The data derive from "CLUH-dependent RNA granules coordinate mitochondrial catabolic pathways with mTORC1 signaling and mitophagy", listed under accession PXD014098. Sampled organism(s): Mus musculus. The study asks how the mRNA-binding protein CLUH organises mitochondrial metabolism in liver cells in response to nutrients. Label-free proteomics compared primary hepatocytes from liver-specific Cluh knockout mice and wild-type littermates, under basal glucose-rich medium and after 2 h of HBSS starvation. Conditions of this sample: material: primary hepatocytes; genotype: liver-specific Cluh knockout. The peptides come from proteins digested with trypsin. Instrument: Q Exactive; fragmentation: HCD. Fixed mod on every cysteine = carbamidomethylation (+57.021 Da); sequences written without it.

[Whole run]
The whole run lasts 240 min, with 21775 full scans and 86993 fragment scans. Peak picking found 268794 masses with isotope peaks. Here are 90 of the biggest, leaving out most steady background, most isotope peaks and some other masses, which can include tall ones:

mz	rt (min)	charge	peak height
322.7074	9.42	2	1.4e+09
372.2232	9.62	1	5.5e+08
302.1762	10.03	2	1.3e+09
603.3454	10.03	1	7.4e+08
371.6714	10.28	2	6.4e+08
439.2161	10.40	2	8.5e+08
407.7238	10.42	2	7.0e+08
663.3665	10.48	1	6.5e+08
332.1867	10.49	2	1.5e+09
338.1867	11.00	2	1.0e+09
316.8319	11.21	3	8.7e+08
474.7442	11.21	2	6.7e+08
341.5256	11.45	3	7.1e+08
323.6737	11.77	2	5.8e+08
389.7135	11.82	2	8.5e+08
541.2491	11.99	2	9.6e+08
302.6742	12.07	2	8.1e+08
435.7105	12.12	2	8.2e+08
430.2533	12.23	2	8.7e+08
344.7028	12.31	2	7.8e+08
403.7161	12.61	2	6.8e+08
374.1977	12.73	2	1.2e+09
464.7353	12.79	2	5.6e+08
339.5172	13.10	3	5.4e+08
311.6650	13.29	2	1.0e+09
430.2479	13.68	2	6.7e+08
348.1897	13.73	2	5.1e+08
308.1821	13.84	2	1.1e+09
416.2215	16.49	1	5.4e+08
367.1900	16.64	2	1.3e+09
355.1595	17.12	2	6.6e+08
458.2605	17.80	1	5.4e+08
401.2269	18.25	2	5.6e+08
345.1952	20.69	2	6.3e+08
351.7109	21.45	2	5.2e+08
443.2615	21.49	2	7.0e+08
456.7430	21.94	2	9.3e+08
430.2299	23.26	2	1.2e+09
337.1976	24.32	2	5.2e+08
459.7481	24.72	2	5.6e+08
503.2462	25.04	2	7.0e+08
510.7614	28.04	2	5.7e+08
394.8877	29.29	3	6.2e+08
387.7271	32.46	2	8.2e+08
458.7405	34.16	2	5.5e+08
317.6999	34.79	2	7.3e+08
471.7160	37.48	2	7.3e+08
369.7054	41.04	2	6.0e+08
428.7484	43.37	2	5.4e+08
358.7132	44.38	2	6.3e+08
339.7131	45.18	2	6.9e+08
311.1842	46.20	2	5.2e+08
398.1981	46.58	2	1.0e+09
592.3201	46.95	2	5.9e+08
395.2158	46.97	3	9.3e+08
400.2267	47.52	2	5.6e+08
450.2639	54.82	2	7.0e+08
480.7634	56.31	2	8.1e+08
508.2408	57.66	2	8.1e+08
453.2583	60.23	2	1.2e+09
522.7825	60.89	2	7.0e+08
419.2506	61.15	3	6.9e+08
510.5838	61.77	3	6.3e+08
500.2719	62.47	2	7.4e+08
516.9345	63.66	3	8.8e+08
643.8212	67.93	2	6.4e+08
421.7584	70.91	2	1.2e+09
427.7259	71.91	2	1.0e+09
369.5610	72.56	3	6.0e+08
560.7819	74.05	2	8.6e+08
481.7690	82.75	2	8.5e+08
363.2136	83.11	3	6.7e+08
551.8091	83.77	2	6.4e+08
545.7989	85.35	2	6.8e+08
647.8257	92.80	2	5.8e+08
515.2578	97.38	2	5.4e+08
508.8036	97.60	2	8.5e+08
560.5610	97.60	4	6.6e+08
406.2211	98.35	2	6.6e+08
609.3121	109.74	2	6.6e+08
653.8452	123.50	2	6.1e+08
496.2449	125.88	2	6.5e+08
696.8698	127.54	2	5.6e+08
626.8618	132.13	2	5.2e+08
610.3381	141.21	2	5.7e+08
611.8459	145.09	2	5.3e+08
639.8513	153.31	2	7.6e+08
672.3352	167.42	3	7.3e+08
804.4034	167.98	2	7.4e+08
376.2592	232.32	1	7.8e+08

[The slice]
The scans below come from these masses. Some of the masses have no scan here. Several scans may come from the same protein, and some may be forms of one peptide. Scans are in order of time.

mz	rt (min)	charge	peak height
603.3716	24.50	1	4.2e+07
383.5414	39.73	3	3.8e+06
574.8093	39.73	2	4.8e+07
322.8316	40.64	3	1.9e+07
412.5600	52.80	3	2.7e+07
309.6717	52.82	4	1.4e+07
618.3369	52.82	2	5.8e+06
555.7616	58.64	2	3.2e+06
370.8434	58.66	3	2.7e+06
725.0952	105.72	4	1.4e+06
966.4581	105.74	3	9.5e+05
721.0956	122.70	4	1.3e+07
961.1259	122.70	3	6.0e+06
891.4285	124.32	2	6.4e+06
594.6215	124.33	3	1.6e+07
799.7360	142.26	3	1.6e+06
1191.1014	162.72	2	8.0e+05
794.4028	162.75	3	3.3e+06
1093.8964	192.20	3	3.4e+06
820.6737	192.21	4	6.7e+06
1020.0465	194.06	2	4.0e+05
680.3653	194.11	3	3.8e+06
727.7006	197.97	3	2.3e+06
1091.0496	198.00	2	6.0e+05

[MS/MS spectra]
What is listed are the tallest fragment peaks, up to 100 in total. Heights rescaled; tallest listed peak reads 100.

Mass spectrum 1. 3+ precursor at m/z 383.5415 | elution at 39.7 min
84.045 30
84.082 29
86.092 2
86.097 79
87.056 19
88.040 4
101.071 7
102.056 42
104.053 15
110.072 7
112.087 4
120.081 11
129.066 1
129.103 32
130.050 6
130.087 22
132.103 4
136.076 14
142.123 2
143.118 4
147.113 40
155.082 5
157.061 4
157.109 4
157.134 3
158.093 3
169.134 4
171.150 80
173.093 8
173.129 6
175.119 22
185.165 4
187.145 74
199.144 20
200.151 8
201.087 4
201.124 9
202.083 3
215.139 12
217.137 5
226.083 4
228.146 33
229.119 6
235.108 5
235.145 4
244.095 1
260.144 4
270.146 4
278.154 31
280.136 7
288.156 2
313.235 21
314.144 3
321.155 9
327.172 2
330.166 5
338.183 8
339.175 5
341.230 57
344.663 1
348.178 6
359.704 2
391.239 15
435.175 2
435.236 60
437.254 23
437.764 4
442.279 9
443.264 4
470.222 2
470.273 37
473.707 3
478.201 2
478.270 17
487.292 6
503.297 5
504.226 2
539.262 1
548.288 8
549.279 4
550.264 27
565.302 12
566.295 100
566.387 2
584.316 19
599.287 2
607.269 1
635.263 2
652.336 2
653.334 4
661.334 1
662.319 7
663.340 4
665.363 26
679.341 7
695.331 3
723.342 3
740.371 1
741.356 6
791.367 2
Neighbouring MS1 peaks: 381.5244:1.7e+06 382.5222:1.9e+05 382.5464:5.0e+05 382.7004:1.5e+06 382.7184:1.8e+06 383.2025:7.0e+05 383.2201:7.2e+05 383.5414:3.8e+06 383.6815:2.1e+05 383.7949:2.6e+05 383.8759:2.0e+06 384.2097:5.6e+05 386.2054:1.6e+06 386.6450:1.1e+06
Peptide call: RALENSSIMK
Confidence in the match: 99%
From: Proline dehydrogenase 1, mitochondrial (Prodh, Q9WU79)
Fragment matches: 147.113 is y1 +K, 278.154 is y2 +M, 391.239 is y3 +I, 478.270 is y4 +S, 565.302 is y5 +S, 679.341 is y6 +N, 228.146 is b2 +RA, 341.230 is b3 +L, 470.273 is b4 +E, 584.316 is b5 +N, 129.103 is y1-H2O, 130.087 is y1-NH3, 260.144 is y2-H2O, 661.334 is y6-H2O, 662.319 is y6-NH3, 791.367 is y7-NH3, 653.334 is b6-H2O, 327.172 is b6-H2O²⁺, 740.371 is b7-H2O, 741.356 is b7-NH3, 200.151 is a2, 313.235 is a3, 442.279 is a4, 173.129 is internal-SI-CO, 201.124 is internal-SI, 202.083 is internal-NS, 226.083 is internal-EN-H2O, 244.095 is internal-EN, 270.146 is internal-SSI-H2O, 288.156 is internal-SSI, 84.045 is Imm-E-H2O, 84.082 is Imm-K-NH3, 86.097 is Imm-L/I, 87.056 is Imm-N, 102.056 is Imm-E, 104.053 is Imm-M, 112.087 is Imm-R-NH3

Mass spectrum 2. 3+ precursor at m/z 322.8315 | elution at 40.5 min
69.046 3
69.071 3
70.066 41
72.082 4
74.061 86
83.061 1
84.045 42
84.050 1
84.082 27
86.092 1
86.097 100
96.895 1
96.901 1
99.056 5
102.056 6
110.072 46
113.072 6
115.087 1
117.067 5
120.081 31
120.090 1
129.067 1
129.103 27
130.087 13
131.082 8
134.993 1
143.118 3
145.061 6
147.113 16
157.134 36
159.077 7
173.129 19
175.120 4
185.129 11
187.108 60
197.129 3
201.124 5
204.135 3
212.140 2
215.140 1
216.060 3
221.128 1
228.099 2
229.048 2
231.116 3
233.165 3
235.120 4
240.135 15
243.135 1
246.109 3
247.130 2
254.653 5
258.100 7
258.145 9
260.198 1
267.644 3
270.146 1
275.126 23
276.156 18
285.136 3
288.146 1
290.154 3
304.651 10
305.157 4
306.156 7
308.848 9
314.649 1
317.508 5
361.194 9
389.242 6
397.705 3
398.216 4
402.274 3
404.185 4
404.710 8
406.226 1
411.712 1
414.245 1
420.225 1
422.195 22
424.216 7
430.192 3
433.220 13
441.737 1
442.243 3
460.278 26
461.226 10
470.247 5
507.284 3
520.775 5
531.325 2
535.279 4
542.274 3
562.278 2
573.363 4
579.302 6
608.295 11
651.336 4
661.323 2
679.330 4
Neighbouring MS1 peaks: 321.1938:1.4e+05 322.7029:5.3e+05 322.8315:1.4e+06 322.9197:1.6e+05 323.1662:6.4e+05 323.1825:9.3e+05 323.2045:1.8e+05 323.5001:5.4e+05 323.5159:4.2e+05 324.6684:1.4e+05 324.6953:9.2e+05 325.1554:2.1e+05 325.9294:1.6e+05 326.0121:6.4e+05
Peptide call: TGSLFHHPA
Confidence in the match: 99%
From: Proline dehydrogenase 1, mitochondrial (Prodh, Q9WU79)
Fragment matches: 187.108 is y2 +PA, 461.226 is y4 +HH, 231.116 is y4²⁺, 608.295 is y5 +F, 304.651 is y5²⁺, 361.194 is y6²⁺ +L, 404.710 is y7²⁺ +S, 433.220 is y8²⁺ +G, 159.077 is b2 +TG, 246.109 is b3 +S, 306.156 is y3-H2O, 424.216 is y8-H2O²⁺, 228.099 is b3-H2O, 74.061 is a1, 131.082 is a2, 117.067 is internal-GS-CO, 145.061 is internal-GS, 173.129 is internal-SL-CO, 201.124 is internal-SL, 235.120 is internal-HP, 240.135 is internal-GSL-H2O, 247.130 is internal-HH-CO, 258.145 is internal-GSL, 275.126 is internal-HH, 285.136 is internal-FH, 398.216 is internal-LFH, 422.195 is internal-FHH, 535.279 is internal-LFHH, 70.066 is Imm-P, 86.097 is Imm-L/I, 110.072 is Imm-H, 120.081 is Imm-F

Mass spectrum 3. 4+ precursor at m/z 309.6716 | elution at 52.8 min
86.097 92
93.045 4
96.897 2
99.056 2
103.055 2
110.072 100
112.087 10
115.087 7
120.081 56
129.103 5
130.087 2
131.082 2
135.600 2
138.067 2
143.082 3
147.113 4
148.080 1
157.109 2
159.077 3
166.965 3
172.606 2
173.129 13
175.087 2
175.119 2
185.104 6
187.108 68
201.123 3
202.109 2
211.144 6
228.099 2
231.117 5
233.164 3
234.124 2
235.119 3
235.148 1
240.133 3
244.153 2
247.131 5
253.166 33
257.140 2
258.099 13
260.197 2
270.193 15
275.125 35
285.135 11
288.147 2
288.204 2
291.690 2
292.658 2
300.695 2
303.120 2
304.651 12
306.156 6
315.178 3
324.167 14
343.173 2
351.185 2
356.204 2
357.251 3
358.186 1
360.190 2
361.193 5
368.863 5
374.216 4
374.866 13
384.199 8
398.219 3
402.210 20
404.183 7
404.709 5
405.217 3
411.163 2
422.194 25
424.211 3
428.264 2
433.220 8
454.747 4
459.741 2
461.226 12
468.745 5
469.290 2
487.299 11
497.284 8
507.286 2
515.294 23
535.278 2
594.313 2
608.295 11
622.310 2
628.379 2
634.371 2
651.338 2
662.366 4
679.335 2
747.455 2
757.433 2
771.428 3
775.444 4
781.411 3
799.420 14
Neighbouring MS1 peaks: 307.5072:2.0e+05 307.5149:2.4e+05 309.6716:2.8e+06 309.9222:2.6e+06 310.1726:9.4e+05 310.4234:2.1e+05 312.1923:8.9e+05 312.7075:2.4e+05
Against scan 2, the neutral mass is about 269.18 Da heavier. The peaks in common include that scan's y2, y4, y4²⁺, y5, y5²⁺, y6²⁺, y7²⁺ and y8²⁺. Moved by the same mass: scan 2's b2 to 428.264 (b4 here), b3 to 515.294 (b5 here).
Peptide call: LRTGSLFHHPA
Confidence in the match: 99%
From: Proline dehydrogenase 1, mitochondrial (Prodh, Q9WU79)
Fragment matches: 187.108 is y2 +PA, 324.167 is y3 +H, 461.226 is y4 +H, 231.117 is y4²⁺, 608.295 is y5 +F, 304.651 is y5²⁺, 361.193 is y6²⁺ +L, 404.709 is y7²⁺ +S, 433.220 is y8²⁺ +G, 374.866 is y10³⁺ +RT, 270.193 is b2 +LR, 135.600 is b2²⁺, 428.264 is b4 +TG, 515.294 is b5 +S, 628.379 is b6 +L, 775.444 is b7 +F, 306.156 is y3-H2O, 424.211 is y8-H2O²⁺, 253.166 is b2-NH3, 497.284 is b5-H2O, 757.433 is b7-H2O, 487.299 is a5, 747.455 is a7, 131.082 is internal-TG-CO, 159.077 is internal-TG, 173.129 is internal-SL-CO, 201.123 is internal-SL, 235.119 is internal-HP, 247.131 is internal-HH-CO, 257.140 is internal-FH-CO, 275.125 is internal-HH, 285.135 is internal-FH, 315.178 is internal-RTG, 398.219 is internal-LFH, 402.210 is internal-RTGS, 405.217 is internal-GSLF, 422.194 is internal-FHH, 535.278 is internal-LFHH, 86.097 is Imm-L/I, 110.072 is Imm-H, 112.087 is Imm-R-NH3, 120.081 is Imm-F

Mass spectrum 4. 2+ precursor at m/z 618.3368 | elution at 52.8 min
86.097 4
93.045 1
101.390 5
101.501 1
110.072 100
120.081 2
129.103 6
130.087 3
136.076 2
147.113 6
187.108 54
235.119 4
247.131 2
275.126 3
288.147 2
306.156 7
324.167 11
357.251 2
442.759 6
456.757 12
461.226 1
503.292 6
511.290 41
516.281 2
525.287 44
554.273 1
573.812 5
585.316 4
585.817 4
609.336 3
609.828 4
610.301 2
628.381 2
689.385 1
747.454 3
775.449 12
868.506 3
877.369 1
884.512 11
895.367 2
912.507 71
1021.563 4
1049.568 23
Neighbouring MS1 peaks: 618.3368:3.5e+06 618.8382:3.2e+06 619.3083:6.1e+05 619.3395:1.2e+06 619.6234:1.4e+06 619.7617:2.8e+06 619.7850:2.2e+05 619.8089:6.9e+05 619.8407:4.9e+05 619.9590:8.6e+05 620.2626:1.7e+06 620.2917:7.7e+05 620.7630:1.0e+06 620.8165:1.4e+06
The same neutral mass as scan 3, in a different charge state and at about the same time. Recurring here: that scan's b6, b7, y2, y3 and y4.
Peptide call: LRTGSLFHHPA
Confidence in the match: 99%
From: Proline dehydrogenase 1, mitochondrial (Prodh, Q9WU79)
Fragment matches: 187.108 is y2 +PA, 324.167 is y3 +H, 461.226 is y4 +H, 628.381 is b6, 775.449 is b7 +F, 912.507 is b8 +H, 456.757 is b8²⁺, 1049.568 is b9 +H, 525.287 is b9²⁺, 573.812 is b10²⁺ +P, 306.156 is y3-H2O, 516.281 is b9-H2O²⁺, 747.454 is a7, 884.512 is a8, 609.336 is precursor-H2O²⁺, 609.828 is precursor-NH3²⁺, 235.119 is internal-HP, 247.131 is internal-HH-CO, 275.126 is internal-HH, 86.097 is Imm-L/I, 110.072 is Imm-H, 120.081 is Imm-F

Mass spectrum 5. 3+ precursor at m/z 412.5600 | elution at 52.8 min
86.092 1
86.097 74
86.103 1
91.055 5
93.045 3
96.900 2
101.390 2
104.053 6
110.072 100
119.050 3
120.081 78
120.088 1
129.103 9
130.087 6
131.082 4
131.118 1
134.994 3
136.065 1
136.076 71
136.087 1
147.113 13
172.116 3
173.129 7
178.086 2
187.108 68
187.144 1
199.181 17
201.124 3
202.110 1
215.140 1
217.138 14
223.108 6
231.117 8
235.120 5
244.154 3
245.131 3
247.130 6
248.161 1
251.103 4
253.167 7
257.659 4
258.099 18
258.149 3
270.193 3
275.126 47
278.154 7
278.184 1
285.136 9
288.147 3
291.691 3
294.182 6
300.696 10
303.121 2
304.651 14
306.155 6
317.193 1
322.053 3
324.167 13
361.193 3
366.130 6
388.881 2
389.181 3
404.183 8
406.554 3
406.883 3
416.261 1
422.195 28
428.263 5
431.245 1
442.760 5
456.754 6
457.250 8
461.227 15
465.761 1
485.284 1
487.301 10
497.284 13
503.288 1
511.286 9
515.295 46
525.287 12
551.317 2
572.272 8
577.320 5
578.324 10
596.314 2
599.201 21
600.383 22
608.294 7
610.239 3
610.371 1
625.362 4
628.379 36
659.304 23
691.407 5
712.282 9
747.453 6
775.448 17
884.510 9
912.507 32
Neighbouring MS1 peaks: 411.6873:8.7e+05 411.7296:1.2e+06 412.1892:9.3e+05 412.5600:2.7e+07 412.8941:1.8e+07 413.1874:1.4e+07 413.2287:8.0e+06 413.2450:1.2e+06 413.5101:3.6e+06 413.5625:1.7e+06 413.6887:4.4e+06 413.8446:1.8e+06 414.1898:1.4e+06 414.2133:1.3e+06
The same neutral mass as scan 3, in a different charge state and at about the same time. The peaks in common include scan 3's b7, y2, y3, y4, y4²⁺, y5, y5²⁺ and y6²⁺.
Peptide call: LRTGSLFHHPA
Confidence in the match: 99%
From: Proline dehydrogenase 1, mitochondrial (Prodh, Q9WU79)
Fragment matches: 187.108 is y2 +PA, 324.167 is y3 +H, 461.227 is y4 +H, 231.117 is y4²⁺, 608.294 is y5 +F, 304.651 is y5²⁺, 361.193 is y6²⁺ +L, 270.193 is b2 +LR, 428.263 is b4 +TG, 515.295 is b5 +S, 258.149 is b5²⁺, 628.379 is b6 +L, 775.448 is b7 +F, 912.507 is b8 +H, 456.754 is b8²⁺, 525.287 is b9²⁺ +H, 306.155 is y3-H2O, 253.167 is b2-NH3, 497.284 is b5-H2O, 610.371 is b6-H2O, 487.301 is a5, 600.383 is a6, 747.453 is a7, 884.510 is a8, 406.554 is precursor-H2O³⁺, 406.883 is precursor-NH3³⁺, 173.129 is internal-SL-CO, 201.124 is internal-SL, 235.120 is internal-HP, 247.130 is internal-HH-CO, 275.126 is internal-HH, 285.136 is internal-FH, 422.195 is internal-FHH, 86.097 is Imm-L/I, 110.072 is Imm-H, 120.081 is Imm-F

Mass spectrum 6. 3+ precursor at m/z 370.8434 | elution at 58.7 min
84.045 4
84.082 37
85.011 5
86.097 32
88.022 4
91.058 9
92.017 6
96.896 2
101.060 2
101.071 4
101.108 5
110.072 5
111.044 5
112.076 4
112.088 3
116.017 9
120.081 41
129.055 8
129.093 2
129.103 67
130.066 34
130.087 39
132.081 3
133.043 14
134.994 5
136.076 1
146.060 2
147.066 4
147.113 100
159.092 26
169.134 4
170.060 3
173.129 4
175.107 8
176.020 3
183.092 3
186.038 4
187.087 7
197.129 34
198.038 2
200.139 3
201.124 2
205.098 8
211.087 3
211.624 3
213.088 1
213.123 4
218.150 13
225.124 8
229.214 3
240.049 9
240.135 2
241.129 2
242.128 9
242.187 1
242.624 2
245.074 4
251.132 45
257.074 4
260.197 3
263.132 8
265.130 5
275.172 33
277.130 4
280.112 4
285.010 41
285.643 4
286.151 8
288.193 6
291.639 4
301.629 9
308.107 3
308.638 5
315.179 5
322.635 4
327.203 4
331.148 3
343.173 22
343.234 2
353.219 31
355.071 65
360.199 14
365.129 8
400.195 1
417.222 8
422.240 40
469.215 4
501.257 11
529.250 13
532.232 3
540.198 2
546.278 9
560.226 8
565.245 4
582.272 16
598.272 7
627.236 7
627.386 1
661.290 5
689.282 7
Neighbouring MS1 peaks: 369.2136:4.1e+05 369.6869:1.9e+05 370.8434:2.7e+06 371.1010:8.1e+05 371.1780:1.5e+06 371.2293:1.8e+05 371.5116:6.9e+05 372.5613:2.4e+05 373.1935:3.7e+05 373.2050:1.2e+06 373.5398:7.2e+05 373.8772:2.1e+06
Peptide call: REGWCFGAK
Confidence in the match: 99%
From: Proline dehydrogenase 1, mitochondrial (Prodh, Q9WU79)
Fragment matches: 147.113 is y1 +K, 218.150 is y2 +A, 275.172 is y3 +G, 422.240 is y4 +F, 211.624 is y4²⁺, 582.272 is y5 +C, 291.639 is y5²⁺, 286.151 is b2 +RE, 343.173 is b3 +G, 529.250 is b4 +W, 265.130 is b4²⁺, 689.282 is b5 +C, 129.103 is y1-H2O, 130.087 is y1-NH3, 200.139 is y2-H2O, 201.124 is y2-NH3, 565.245 is y5-NH3, 315.179 is a3, 501.257 is a4, 661.290 is a5, 365.129 is internal-CFG, 84.045 is Imm-E-H2O, 84.082 is Imm-K-NH3, 101.108 is Imm-K, 112.088 is Imm-R-NH3, 120.081 is Imm-F, 133.043 is Imm-C(cam), 159.092 is Imm-W

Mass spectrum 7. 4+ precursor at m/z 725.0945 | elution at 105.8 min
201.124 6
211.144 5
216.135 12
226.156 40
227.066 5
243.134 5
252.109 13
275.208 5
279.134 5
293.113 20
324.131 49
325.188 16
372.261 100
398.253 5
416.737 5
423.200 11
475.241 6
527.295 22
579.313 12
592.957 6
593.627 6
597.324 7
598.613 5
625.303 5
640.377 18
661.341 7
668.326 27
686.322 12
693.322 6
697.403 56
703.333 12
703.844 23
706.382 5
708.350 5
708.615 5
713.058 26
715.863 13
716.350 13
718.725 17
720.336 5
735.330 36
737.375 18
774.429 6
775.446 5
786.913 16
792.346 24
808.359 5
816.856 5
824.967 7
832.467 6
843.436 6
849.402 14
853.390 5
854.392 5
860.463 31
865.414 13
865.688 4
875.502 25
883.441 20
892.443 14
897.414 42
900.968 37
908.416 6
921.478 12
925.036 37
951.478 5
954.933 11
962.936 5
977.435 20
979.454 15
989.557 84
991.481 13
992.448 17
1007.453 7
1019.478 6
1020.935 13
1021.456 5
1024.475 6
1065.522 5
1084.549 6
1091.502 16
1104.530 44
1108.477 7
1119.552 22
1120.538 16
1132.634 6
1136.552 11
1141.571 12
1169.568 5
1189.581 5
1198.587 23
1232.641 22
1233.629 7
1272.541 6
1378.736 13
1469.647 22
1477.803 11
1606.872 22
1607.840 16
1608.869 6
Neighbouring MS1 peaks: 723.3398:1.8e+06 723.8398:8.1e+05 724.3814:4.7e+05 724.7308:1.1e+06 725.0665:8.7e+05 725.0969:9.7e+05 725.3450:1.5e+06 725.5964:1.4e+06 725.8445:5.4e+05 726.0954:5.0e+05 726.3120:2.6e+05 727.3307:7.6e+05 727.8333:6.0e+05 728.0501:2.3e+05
Peptide call: VRAAEIGYEDPINPTYEATNAM[Oxidation]YHR
Confidence in the match: 99%
From: Proline dehydrogenase 1, mitochondrial (Prodh, Q9WU79)
Fragment matches: 475.241 is y3 +YHR, 693.322 is y5 +AM[Oxidation], 908.416 is y7 +TN, 979.454 is y8 +A, 1108.477 is y9 +E, 1469.647 is y12 +PTY, 735.330 is y12²⁺, 792.346 is y13²⁺ +N, 897.414 is y15²⁺ +PI, 598.613 is y15³⁺, 954.933 is y16²⁺ +D, 398.253 is b4, 527.295 is b5 +E, 640.377 is b6 +I, 697.403 is b7 +G, 860.463 is b8 +Y, 1104.530 is b10 +ED, 703.333 is y12-CH4SO²⁺, 865.414 is y15-CH4SO²⁺, 843.436 is b8-NH3, 832.467 is a8, 325.188 is internal-PIN

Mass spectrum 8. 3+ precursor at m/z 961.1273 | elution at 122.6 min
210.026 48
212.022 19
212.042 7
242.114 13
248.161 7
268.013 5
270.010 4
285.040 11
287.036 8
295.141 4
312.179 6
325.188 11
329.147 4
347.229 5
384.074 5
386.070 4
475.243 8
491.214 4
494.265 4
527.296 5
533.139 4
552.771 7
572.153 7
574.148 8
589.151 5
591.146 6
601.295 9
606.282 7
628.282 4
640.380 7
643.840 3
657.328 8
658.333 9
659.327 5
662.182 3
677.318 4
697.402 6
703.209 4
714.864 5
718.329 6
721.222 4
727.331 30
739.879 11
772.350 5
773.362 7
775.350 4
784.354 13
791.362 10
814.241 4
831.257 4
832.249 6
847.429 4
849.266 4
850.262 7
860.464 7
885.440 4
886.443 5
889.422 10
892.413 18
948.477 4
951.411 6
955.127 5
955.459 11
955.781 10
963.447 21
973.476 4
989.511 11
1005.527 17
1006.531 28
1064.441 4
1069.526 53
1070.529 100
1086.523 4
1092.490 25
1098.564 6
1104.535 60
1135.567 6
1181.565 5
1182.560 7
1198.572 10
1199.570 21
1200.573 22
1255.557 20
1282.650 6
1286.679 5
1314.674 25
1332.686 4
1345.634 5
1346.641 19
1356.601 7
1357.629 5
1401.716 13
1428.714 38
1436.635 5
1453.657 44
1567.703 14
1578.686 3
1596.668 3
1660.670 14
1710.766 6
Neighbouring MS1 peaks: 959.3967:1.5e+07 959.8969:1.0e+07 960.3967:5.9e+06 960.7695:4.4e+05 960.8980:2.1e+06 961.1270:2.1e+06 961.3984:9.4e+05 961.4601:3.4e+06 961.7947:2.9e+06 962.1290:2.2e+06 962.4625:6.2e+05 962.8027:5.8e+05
Relative to scan 7, the neutral mass is about 15.99 Da lighter. Shared peaks include that scan's b5, b6, b7, b8, b10 and y3. Moved by the same mass: scan 7's y5 to 677.318, y7 to 892.413, y8 to 963.447, y9 to 1092.490, y12 to 1453.657.
Peptide call: VRAAEIGYEDPINPTYEATNAMYHR
Confidence in the match: 99%
From: Proline dehydrogenase 1, mitochondrial (Prodh, Q9WU79)
Fragment matches: 312.179 is y2 +HR, 475.243 is y3 +Y, 606.282 is y4 +M, 677.318 is y5 +A, 791.362 is y6 +N, 892.413 is y7 +T, 963.447 is y8 +A, 1092.490 is y9 +E, 1255.557 is y10 +Y, 628.282 is y10²⁺, 1356.601 is y11 +T, 1453.657 is y12 +P, 727.331 is y12²⁺, 1567.703 is y13 +N, 784.354 is y13²⁺, 889.422 is y15²⁺ +PI, 527.296 is b5, 640.380 is b6 +I, 697.402 is b7 +G, 860.464 is b8 +Y, 989.511 is b9 +E, 1104.535 is b10 +D, 552.771 is b10²⁺, 601.295 is b11²⁺ +P, 1314.674 is b12 +I, 1428.714 is b13 +N, 714.864 is b13²⁺, 1436.635 is y12-NH3, 718.329 is y12-H2O²⁺, 775.350 is y13-H2O²⁺, 1086.523 is b10-H2O, 886.443 is b16-H2O²⁺, 1286.679 is a12, 955.127 is precursor-H2O³⁺, 955.459 is precursor-NH3³⁺, 325.188 is internal-PIN, 491.214 is internal-PTYE

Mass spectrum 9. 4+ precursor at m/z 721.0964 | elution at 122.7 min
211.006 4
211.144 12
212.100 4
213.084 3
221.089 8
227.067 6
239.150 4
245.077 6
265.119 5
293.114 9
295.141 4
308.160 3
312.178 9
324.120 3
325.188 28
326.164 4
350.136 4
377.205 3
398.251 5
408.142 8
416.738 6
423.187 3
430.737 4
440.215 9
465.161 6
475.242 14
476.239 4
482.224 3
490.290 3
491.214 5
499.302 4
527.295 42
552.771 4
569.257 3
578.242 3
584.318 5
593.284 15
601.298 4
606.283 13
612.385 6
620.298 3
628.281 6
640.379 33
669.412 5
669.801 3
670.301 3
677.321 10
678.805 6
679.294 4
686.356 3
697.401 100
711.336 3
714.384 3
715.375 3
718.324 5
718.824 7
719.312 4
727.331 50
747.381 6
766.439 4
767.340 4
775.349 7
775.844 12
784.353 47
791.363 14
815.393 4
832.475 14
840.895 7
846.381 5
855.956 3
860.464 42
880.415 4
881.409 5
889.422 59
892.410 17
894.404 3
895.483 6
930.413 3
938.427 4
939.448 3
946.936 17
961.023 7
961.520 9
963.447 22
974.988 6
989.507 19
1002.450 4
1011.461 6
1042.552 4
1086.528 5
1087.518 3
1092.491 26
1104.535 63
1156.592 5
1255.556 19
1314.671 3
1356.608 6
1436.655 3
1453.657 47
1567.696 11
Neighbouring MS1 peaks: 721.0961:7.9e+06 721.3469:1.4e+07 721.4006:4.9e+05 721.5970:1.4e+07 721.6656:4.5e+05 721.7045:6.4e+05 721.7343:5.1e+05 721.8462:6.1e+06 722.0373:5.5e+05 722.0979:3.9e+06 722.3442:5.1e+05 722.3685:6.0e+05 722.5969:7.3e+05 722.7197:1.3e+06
Same neutral mass as scan 8, at another charge and at about the same time. Recurring here: scan 8's y10, y10²⁺, y11, y12, y12²⁺, y13, y13²⁺ and y15²⁺.
Peptide call: VRAAEIGYEDPINPTYEATNAMYHR
Confidence in the match: 99%
From: Proline dehydrogenase 1, mitochondrial (Prodh, Q9WU79)
Fragment matches: 312.178 is y2 +HR, 475.242 is y3 +Y, 606.283 is y4 +M, 677.321 is y5 +A, 791.363 is y6 +N, 892.410 is y7 +T, 963.447 is y8 +A, 482.224 is y8²⁺, 1092.491 is y9 +E, 1255.556 is y10 +Y, 628.281 is y10²⁺, 1356.608 is y11 +T, 678.805 is y11²⁺, 1453.657 is y12 +P, 727.331 is y12²⁺, 1567.696 is y13 +N, 784.353 is y13²⁺, 840.895 is y14²⁺ +I, 889.422 is y15²⁺ +P, 593.284 is y15³⁺, 946.936 is y16²⁺ +D, 1011.461 is y17²⁺ +E, 398.251 is b4, 527.295 is b5 +E, 640.379 is b6 +I, 697.401 is b7 +G, 860.464 is b8 +Y, 430.737 is b8²⁺, 989.507 is b9 +E, 1104.535 is b10 +D, 552.771 is b10²⁺, 601.298 is b11²⁺ +P, 1314.671 is b12 +I, 669.801 is y11-H2O²⁺, 718.324 is y12-H2O²⁺, 718.824 is y12-NH3²⁺, 775.349 is y13-H2O²⁺, 775.844 is y13-NH3²⁺, 880.415 is y15-H2O²⁺, 938.427 is y16-NH3²⁺, 1002.450 is y17-H2O²⁺, 239.150 is b2-NH3, 1086.528 is b10-H2O, 499.302 is a5, 612.385 is a6, 832.475 is a8, 211.144 is internal-PI, 227.067 is internal-ED-H2O, 245.077 is internal-ED, 265.119 is internal-TY, 293.114 is internal-YE, 325.188 is internal-PIN, 350.136 is internal-GYE, 408.142 is internal-YED, 440.215 is internal-DPIN, 465.161 is internal-GYED, 491.214 is internal-PTYE, 686.356 is internal-PINPTY, 670.301 is y11-H2O²⁺ iso1

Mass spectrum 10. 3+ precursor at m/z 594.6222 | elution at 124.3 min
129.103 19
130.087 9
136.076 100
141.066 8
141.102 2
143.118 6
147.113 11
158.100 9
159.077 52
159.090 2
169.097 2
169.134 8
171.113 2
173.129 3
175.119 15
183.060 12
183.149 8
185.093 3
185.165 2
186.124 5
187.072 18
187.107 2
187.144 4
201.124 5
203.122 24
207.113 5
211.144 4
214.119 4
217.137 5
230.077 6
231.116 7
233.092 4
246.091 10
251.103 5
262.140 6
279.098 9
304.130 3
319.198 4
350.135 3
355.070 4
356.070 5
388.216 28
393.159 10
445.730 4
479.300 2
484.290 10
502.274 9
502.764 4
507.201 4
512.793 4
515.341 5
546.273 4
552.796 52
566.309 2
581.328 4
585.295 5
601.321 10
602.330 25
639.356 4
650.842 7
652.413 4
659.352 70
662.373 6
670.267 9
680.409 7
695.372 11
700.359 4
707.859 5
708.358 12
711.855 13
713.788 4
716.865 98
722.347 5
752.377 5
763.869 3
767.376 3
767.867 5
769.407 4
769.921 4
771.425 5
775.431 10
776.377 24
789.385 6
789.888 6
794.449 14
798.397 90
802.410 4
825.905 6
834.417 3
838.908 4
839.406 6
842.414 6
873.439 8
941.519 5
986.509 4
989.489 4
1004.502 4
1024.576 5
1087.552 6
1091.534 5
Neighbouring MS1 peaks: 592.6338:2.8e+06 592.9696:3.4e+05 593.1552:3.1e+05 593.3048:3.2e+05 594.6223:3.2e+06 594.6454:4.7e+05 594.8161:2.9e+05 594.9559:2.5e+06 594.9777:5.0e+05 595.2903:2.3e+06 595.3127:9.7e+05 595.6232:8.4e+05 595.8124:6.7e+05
Peptide call: DAYDNVTLDMELARR
Confidence in the match: 99%
From: Proline dehydrogenase 1, mitochondrial (Prodh, Q9WU79)
Fragment matches: 175.119 is y1 +R, 515.341 is y4 +LAR, 775.431 is y6 +ME, 388.216 is y6²⁺, 445.730 is y7²⁺ +D, 502.274 is y8²⁺ +L, 552.796 is y9²⁺ +T, 602.330 is y10²⁺ +V, 659.352 is y11²⁺ +N, 716.865 is y12²⁺ +D, 798.397 is y13²⁺ +Y, 187.072 is b2 +DA, 350.135 is b3 +Y, 986.509 is y8-NH3, 1087.552 is y9-NH3, 650.842 is y11-NH3²⁺, 707.859 is y12-H2O²⁺, 708.358 is y12-NH3²⁺, 789.385 is y13-H2O²⁺, 789.888 is y13-NH3²⁺, 159.077 is a2, 173.129 is internal-VT-CO, 186.124 is internal-NV-CO, 201.124 is internal-VT, 214.119 is internal-NV, 230.077 is internal-DN, 251.103 is internal-YD-CO, 279.098 is internal-YD, 136.076 is Imm-Y
Probably mixed in: VAGHSLGYGFVNYVTAK (3+, m/z 594.98): 147.113 is y1, 171.113 is b2, 319.198 is y3, 581.328 is y5, 695.372 is y6, 842.414 is b9, 989.489 is b10

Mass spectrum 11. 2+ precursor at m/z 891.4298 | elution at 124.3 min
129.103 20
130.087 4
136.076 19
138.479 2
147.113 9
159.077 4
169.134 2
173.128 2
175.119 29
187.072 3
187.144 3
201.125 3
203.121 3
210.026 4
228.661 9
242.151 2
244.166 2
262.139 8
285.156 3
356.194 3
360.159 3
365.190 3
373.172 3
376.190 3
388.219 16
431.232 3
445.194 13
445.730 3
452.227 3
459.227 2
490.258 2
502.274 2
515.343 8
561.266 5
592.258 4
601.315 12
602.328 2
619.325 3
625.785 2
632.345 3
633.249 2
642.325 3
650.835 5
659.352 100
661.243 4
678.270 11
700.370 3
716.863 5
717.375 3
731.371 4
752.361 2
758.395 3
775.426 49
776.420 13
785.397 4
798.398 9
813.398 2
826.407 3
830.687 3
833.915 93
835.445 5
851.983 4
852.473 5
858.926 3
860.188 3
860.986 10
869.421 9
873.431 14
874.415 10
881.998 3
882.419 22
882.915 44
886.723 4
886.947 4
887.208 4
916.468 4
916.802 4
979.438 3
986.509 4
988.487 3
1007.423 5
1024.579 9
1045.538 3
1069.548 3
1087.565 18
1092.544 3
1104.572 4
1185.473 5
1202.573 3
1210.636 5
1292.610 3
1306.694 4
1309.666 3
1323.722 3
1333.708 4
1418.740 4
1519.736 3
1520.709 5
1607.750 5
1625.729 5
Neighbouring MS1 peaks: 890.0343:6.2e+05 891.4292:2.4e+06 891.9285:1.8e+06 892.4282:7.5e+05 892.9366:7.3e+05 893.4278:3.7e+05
The same neutral mass as scan 10, at another charge and at about the same time. Recurring here: scan 10's y4, y6, y7²⁺, y8²⁺, y10²⁺, y11²⁺, y12²⁺ and y13²⁺.
Peptide call: DAYDNVTLDMELARR
Confidence in the match: 99%
From: Proline dehydrogenase 1, mitochondrial (Prodh, Q9WU79)
Fragment matches: 175.119 is y1 +R, 515.343 is y4 +LAR, 775.426 is y6 +ME, 445.730 is y7²⁺ +D, 502.274 is y8²⁺ +L, 1104.572 is y9 +T, 602.328 is y10²⁺ +V, 659.352 is y11²⁺ +N, 716.863 is y12²⁺ +D, 798.398 is y13²⁺ +Y, 833.915 is y14²⁺ +A, 187.072 is b2 +DA, 678.270 is b6, 1007.423 is b9 +TLD, 1607.750 is b14, 758.395 is y6-NH3, 873.431 is y7-NH3, 986.509 is y8-NH3, 1087.565 is y9-NH3, 650.835 is y11-NH3²⁺, 661.243 is b6-NH3, 159.077 is a2, 979.438 is a9, 882.419 is precursor-H2O²⁺, 882.915 is precursor-NH3²⁺, 173.128 is internal-VT-CO, 201.125 is internal-VT, 360.159 is internal-LDM, 136.076 is Imm-Y

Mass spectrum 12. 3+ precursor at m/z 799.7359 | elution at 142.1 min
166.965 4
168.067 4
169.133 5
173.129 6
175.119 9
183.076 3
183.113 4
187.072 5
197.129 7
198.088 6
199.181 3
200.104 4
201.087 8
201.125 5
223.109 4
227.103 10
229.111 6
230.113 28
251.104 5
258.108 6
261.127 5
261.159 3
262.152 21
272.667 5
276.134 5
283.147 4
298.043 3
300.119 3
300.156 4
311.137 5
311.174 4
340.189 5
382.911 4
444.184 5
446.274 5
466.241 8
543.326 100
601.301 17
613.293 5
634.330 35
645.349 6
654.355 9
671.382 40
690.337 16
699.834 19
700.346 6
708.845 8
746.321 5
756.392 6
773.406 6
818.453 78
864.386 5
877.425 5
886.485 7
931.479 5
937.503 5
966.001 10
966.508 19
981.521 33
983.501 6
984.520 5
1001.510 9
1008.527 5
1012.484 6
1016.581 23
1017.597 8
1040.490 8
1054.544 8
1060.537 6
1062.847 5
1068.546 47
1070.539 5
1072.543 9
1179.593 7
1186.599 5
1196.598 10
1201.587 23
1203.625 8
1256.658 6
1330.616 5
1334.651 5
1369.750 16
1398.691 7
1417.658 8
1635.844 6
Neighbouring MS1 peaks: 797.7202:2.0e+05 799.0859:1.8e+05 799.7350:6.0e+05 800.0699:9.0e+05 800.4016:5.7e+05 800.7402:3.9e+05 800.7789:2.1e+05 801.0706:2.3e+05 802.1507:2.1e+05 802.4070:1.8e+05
Peptide call: EAGVRLM[Oxidation]IDAEQSYFQPAISR
Confidence in the match: 99%
From: Proline dehydrogenase 1, mitochondrial (Prodh, Q9WU79)
Fragment matches: 175.119 is y1 +R, 262.152 is y2 +S, 446.274 is y4 +AI, 543.326 is y5 +P, 671.382 is y6 +Q, 818.453 is y7 +F, 981.521 is y8 +Y, 1068.546 is y9 +S, 1196.598 is y10 +Q, 1070.539 is y18²⁺, 201.087 is b2 +EA, 258.108 is b3 +G, 773.406 is b7, 886.485 is b8 +I, 1001.510 is b9 +D, 1072.543 is b10 +A, 1201.587 is b11 +E, 601.301 is b11²⁺, 708.845 is b13²⁺ +QS, 654.355 is y6-NH3, 1179.593 is y10-NH3, 690.337 is y12-NH3²⁺, 877.425 is y15-H2O²⁺, 183.076 is b2-H2O, 983.501 is b9-H2O, 1054.544 is b10-H2O, 699.834 is b13-H2O²⁺, 230.113 is a3, 173.129 is internal-IS-CO, 183.113 is internal-IS-H2O, 187.072 is internal-DA, 201.125 is internal-IS, 223.109 is internal-SY-CO, 251.104 is internal-SY, 261.127 is internal-LM[Oxidation], 276.134 is internal-FQ, 283.147 is internal-YF-CO, 300.156 is internal-IDA, 311.137 is internal-YF

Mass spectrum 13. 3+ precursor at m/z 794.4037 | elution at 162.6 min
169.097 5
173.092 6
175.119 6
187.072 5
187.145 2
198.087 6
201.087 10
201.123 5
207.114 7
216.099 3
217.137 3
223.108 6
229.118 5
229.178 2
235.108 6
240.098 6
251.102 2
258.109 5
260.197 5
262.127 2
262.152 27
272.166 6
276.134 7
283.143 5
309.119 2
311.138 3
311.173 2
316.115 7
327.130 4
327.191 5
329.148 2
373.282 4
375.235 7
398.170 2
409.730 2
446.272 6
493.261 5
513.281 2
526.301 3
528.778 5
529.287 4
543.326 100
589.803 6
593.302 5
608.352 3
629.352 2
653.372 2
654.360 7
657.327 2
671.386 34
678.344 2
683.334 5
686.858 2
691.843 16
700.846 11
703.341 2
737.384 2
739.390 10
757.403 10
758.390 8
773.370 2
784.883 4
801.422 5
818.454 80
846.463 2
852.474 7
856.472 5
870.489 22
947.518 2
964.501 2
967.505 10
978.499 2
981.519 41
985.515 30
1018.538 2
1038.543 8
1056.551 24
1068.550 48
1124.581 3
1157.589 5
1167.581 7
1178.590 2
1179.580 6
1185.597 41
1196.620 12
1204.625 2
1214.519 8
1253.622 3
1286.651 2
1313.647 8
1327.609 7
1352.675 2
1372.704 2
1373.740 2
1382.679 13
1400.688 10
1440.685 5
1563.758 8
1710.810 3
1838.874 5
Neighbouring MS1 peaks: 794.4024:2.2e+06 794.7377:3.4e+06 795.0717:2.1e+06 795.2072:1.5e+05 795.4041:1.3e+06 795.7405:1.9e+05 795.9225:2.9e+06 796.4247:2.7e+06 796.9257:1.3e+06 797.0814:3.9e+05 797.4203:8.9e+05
Relative to scan 12, this peptide measures about 16.00 Da lighter. Shared peaks include that scan's y1, y2, y4, y5, y6, y7, y8 and y9. Moved by the same mass: scan 12's b7 to 757.403, b8 to 870.489, b9 to 985.515, b10 to 1056.551, b11 to 1185.597.
Peptide call: EAGVRLMIDAEQSYFQPAISR
Confidence in the match: 99%
From: Proline dehydrogenase 1, mitochondrial (Prodh, Q9WU79)
Fragment matches: 175.119 is y1 +R, 262.152 is y2 +S, 375.235 is y3 +I, 446.272 is y4 +A, 543.326 is y5 +P, 272.166 is y5²⁺, 671.386 is y6 +Q, 818.454 is y7 +F, 409.730 is y7²⁺, 981.519 is y8 +Y, 1068.550 is y9 +S, 201.087 is b2 +EA, 258.109 is b3 +G, 513.281 is b5 +VR, 757.403 is b7 +LM, 870.489 is b8 +I, 985.515 is b9 +D, 493.261 is b9²⁺, 1056.551 is b10 +A, 528.778 is b10²⁺, 1185.597 is b11 +E, 593.302 is b11²⁺, 1313.647 is b12 +Q, 657.327 is b12²⁺, 1400.688 is b13 +S, 700.846 is b13²⁺, 1563.758 is b14 +Y, 1710.810 is b15 +F, 1838.874 is b16 +Q, 526.301 is y5-NH3, 653.372 is y6-H2O, 654.360 is y6-NH3, 327.191 is y6-H2O²⁺, 801.422 is y7-NH3, 1178.590 is y10-H2O, 1179.580 is y10-NH3, 589.803 is y10-H2O²⁺, 240.098 is b3-H2O, 608.352 is b6-H2O, 739.390 is b7-H2O, 852.474 is b8-H2O, 967.505 is b9-H2O, 1038.543 is b10-H2O, 1167.581 is b11-H2O, 1382.679 is b13-H2O, 691.843 is b13-H2O²⁺, 773.370 is b14-H2O²⁺, 173.092 is a2, 169.097 is internal-PA, 187.072 is internal-DA, 198.087 is internal-QS-H2O, 201.123 is internal-IS, 216.099 is internal-QS, 223.108 is internal-SY-CO, 229.118 is internal-ID, 251.102 is internal-SY, 276.134 is internal-FQ, 283.143 is internal-YF-CO, 311.138 is internal-YF, 316.115 is internal-DAE, 329.148 is internal-AEQ, 398.170 is internal-SYF

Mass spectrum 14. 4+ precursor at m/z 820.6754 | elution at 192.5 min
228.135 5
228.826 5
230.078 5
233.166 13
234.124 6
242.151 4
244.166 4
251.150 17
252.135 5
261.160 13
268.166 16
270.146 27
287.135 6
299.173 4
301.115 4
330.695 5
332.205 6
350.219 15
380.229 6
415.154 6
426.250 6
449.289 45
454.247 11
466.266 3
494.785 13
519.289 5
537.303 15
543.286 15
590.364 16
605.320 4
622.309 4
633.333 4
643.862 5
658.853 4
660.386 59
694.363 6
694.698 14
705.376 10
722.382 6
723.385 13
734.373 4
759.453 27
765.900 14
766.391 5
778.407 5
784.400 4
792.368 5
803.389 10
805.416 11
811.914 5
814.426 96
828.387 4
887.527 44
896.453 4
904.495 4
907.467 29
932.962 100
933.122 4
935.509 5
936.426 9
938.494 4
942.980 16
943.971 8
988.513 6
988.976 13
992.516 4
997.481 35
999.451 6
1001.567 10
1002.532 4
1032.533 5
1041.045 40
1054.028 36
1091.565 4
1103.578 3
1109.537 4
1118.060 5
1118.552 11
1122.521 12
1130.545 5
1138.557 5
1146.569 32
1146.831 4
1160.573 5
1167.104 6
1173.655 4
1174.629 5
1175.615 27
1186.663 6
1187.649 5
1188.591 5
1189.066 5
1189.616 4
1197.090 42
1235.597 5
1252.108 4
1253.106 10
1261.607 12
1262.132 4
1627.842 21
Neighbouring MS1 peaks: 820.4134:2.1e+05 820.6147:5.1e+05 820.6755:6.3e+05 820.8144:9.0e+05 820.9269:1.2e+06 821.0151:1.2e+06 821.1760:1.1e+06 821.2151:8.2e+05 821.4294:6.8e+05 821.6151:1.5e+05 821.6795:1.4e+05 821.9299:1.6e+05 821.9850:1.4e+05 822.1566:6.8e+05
Peptide call: HLVVPNVQTGQLEPLLSRFTEEEEQQMK
Confidence in the match: 90%
From: Proline dehydrogenase 1, mitochondrial (Prodh, Q9WU79)
Fragment matches: 792.368 is y6, 932.962 is y15²⁺, 622.309 is y15³⁺, 997.481 is y16²⁺ +E, 1054.028 is y17²⁺ +L, 1118.060 is y18²⁺ +Q, 1146.569 is y19²⁺ +G, 1197.090 is y20²⁺ +T, 251.150 is b2 +HL, 350.219 is b3 +V, 449.289 is b4 +V, 660.386 is b6 +PN, 330.695 is b6²⁺, 759.453 is b7 +V, 380.229 is b7²⁺, 887.527 is b8 +Q, 494.785 is b9²⁺ +T, 1173.655 is b11 +GQ, 643.862 is b12²⁺ +L, 988.976 is y16-NH3²⁺, 1109.537 is y18-NH3²⁺, 1188.591 is y20-NH3²⁺, 1252.108 is y21-H2O²⁺, 332.205 is b3-H2O, 904.495 is b17-H2O²⁺, 228.135 is internal-VQ, 242.151 is internal-QL, 287.135 is internal-QTG, 299.173 is internal-GQL, 1118.552 is y18²⁺ iso1

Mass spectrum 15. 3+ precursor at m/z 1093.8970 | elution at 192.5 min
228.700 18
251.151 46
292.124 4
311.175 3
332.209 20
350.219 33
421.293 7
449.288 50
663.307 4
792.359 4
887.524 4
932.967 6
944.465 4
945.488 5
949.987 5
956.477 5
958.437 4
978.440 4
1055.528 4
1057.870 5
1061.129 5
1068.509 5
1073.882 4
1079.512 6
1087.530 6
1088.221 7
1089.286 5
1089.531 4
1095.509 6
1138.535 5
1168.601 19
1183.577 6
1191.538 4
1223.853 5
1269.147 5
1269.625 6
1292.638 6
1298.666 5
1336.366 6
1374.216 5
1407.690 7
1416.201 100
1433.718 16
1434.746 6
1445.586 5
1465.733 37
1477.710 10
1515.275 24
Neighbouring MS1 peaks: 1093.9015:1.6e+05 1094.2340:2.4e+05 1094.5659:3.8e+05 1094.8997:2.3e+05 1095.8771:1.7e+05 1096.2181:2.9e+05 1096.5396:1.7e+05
Same neutral mass as scan 14, at another charge and at about the same time. The peaks in common include scan 14's b2, b3, b4, b8, y6 and y15²⁺.
Peptide call: HLVVPNVQTGQLEPLLSRFTEEEEQQMK
Confidence in the match: 90%
From: Proline dehydrogenase 1, mitochondrial (Prodh, Q9WU79)
Fragment matches: 663.307 is y5, 792.359 is y6 +E, 932.967 is y15²⁺, 1416.201 is y24²⁺, 1465.733 is y25²⁺ +V, 1515.275 is y26²⁺ +V, 251.151 is b2 +HL, 350.219 is b3 +V, 449.288 is b4 +V, 887.524 is b8, 1407.690 is y24-NH3²⁺, 332.209 is b3-H2O, 421.293 is a4, 1088.221 is precursor-NH3³⁺

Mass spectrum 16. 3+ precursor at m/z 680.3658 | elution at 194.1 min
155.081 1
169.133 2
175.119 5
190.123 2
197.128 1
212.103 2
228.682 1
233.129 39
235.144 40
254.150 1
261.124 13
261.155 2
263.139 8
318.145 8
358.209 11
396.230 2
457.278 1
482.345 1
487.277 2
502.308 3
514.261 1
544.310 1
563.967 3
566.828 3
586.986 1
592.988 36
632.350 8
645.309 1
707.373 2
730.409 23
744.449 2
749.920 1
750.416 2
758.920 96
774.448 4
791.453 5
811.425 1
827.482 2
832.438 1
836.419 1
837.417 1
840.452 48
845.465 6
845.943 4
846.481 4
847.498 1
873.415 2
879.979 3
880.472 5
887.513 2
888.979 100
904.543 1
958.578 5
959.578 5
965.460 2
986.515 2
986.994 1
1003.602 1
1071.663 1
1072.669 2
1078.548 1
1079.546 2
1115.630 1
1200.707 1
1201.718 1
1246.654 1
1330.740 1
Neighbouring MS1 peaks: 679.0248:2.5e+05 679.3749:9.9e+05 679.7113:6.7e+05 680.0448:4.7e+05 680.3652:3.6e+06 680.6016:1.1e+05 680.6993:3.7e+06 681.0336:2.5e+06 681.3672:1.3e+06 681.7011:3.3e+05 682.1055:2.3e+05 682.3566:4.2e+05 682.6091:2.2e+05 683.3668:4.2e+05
Peptide call: YVPYGPVMEVLPYLSRR
Confidence in the match: 99%
From: Proline dehydrogenase 1, mitochondrial (Prodh, Q9WU79)
Fragment matches: 175.119 is y1 +R, 791.453 is y6, 396.230 is y6²⁺, 904.543 is y7 +L, 1003.602 is y8 +V, 502.308 is y8²⁺, 566.828 is y9²⁺ +E, 632.350 is y10²⁺ +M, 730.409 is y12²⁺ +PV, 758.920 is y13²⁺ +G, 840.452 is y14²⁺ +Y, 888.979 is y15²⁺ +P, 592.988 is y15³⁺, 263.139 is b2 +YV, 887.513 is y7-NH3, 1115.630 is y9-NH3, 1246.654 is y10-NH3, 749.920 is y13-H2O²⁺, 879.979 is y15-H2O²⁺, 880.472 is y15-NH3²⁺, 235.144 is a2, 155.081 is internal-GP, 169.133 is internal-VP-CO, 197.128 is internal-VP, 233.129 is internal-PY-CO, 254.150 is internal-GPV, 261.124 is internal-PY, 318.145 is internal-PYG, 645.309 is internal-PYGPVM, 750.416 is y13-H2O²⁺ iso1

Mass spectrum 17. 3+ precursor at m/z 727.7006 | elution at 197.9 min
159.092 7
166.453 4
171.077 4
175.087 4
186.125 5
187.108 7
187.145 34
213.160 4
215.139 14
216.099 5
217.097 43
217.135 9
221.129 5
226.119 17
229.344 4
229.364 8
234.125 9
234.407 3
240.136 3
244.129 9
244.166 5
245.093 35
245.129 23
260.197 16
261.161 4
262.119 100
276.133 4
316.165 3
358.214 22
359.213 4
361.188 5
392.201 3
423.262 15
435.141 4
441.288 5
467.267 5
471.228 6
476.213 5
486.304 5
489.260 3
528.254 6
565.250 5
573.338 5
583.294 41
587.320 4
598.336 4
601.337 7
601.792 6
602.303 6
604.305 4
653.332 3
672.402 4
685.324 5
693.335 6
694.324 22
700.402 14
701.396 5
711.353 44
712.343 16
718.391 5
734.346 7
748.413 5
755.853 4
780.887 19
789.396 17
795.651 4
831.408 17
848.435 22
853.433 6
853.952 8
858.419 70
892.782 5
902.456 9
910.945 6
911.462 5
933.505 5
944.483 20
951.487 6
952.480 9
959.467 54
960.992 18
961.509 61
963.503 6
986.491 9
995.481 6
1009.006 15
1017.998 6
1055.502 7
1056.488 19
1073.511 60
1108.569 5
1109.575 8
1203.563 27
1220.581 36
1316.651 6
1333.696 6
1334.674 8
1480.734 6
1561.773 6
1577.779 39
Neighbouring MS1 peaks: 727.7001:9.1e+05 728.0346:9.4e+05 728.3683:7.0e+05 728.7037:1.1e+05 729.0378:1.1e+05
Peptide call: FNVDKPFIFNTFQCYLK
Confidence in the match: 99%
From: Proline dehydrogenase 1, mitochondrial (Prodh, Q9WU79)
Fragment matches: 260.197 is y2 +LK, 423.262 is y3 +Y, 583.294 is y4 +C, 711.353 is y5 +Q, 858.419 is y6 +F, 959.467 is y7 +T, 1073.511 is y8 +N, 1220.581 is y9 +F, 1480.734 is y11 +FI, 1577.779 is y12 +P, 789.396 is y12²⁺, 853.433 is y13²⁺ +K, 910.945 is y14²⁺ +D, 262.119 is b2 +FN, 361.188 is b3 +V, 476.213 is b4 +D, 604.305 is b5 +K, 848.435 is b7 +PF, 961.509 is b8 +I, 1108.569 is b9 +F, 1017.998 is b16²⁺, 694.324 is y5-NH3, 471.228 is y7-H2O²⁺, 1055.502 is y8-H2O, 1056.488 is y8-NH3, 528.254 is y8-H2O²⁺, 1203.563 is y9-NH3, 601.792 is y9-H2O²⁺, 1316.651 is y10-NH3, 780.887 is y12-NH3²⁺, 902.456 is y14-NH3²⁺, 951.487 is y15-H2O²⁺, 245.093 is b2-NH3, 831.408 is b7-NH3, 944.483 is b8-NH3, 653.332 is b11-H2O²⁺, 1009.006 is b16-H2O²⁺, 234.125 is a2, 216.099 is internal-NT, 217.135 is internal-PF-CO, 244.129 is internal-DK, 245.129 is internal-PF, 261.161 is internal-FI, 276.133 is internal-FQ, 358.214 is internal-PFI

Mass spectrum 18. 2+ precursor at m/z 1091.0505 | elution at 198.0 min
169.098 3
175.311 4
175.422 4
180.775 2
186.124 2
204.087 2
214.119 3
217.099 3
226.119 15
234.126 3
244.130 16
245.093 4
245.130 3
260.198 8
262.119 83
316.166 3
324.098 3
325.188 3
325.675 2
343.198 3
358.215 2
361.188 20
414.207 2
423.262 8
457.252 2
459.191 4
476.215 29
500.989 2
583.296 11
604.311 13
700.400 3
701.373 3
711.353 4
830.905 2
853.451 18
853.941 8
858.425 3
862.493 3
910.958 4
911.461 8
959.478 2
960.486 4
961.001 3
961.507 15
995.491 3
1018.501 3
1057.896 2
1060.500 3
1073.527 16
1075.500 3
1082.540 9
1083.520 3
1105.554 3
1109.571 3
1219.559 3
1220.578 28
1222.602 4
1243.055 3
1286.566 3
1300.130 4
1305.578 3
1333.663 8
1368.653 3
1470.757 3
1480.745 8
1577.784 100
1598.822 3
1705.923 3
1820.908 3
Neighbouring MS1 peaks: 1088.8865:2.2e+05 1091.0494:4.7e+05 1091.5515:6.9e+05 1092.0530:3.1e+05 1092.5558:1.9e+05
Same neutral mass as scan 17, at another charge and at about the same time. Recurring here: that scan's y6, y7, y8, y9, y11, y12, y13²⁺ and y14²⁺.
Peptide call: FNVDKPFIFNTFQCYLK
Confidence in the match: 99%
From: Proline dehydrogenase 1, mitochondrial (Prodh, Q9WU79)
Fragment matches: 260.198 is y2 +LK, 423.262 is y3 +Y, 583.296 is y4 +C, 711.353 is y5 +Q, 858.425 is y6 +F, 959.478 is y7 +T, 1073.527 is y8 +N, 1220.578 is y9 +F, 1333.663 is y10 +I, 1480.745 is y11 +F, 1577.784 is y12 +P, 853.451 is y13²⁺ +K, 1820.908 is y14 +D, 910.958 is y14²⁺, 960.486 is y15²⁺ +V, 262.119 is b2 +FN, 361.188 is b3 +V, 476.215 is b4 +D, 604.311 is b5 +K, 701.373 is b6 +P, 961.507 is b8 +FI, 1470.757 is b12, 1598.822 is b13 +Q, 245.093 is b2-NH3, 459.191 is b4-NH3, 234.126 is a2, 1082.540 is precursor-NH3²⁺, 186.124 is internal-NV-CO, 214.119 is internal-NV, 244.130 is internal-DK, 245.130 is internal-PF, 343.198 is internal-VDK, 358.215 is internal-PFI, 911.461 is y14²⁺ iso1

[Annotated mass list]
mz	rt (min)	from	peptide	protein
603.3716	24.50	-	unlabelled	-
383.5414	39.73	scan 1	RALENSSIMK	Prodh
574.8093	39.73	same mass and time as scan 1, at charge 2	RALENSSIMK	Prodh
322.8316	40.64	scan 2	TGSLFHHPA	Prodh
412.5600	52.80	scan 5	LRTGSLFHHPA	Prodh
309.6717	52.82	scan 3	LRTGSLFHHPA	Prodh
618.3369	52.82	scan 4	LRTGSLFHHPA	Prodh
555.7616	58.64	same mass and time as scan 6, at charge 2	REGWCFGAK	Prodh
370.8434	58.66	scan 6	REGWCFGAK	Prodh
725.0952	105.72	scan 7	VRAAEIGYEDPINPTYEATNAM[Oxidation]YHR	Prodh
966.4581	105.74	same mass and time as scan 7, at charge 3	VRAAEIGYEDPINPTYEATNAM[Oxidation]YHR	Prodh
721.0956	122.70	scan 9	VRAAEIGYEDPINPTYEATNAMYHR	Prodh
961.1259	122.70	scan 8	VRAAEIGYEDPINPTYEATNAMYHR	Prodh
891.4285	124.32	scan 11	DAYDNVTLDMELARR	Prodh
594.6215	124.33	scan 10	DAYDNVTLDMELARR	Prodh
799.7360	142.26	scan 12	EAGVRLM[Oxidation]IDAEQSYFQPAISR	Prodh
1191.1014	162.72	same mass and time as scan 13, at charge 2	EAGVRLMIDAEQSYFQPAISR	Prodh
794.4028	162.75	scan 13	EAGVRLMIDAEQSYFQPAISR	Prodh
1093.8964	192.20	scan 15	HLVVPNVQTGQLEPLLSRFTEEEEQQMK	Prodh
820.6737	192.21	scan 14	HLVVPNVQTGQLEPLLSRFTEEEEQQMK	Prodh
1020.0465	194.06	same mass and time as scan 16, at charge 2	YVPYGPVMEVLPYLSRR	Prodh
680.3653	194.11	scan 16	YVPYGPVMEVLPYLSRR	Prodh
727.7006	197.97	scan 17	FNVDKPFIFNTFQCYLK	Prodh
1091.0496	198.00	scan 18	FNVDKPFIFNTFQCYLK	Prodh

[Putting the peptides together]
- Scans 1, 2, 3, 4, 5, 6, 7, 8, 9, 10, 11, 12, 13, 14, 15, 16, 17 and 18: 10 peptides of Proline dehydrogenase 1, mitochondrial (Prodh, Q9WU79). These scans cover residues 329-356, 371-391, 400-439, 451-475, 547-572 and 589-599 of its 599 residues.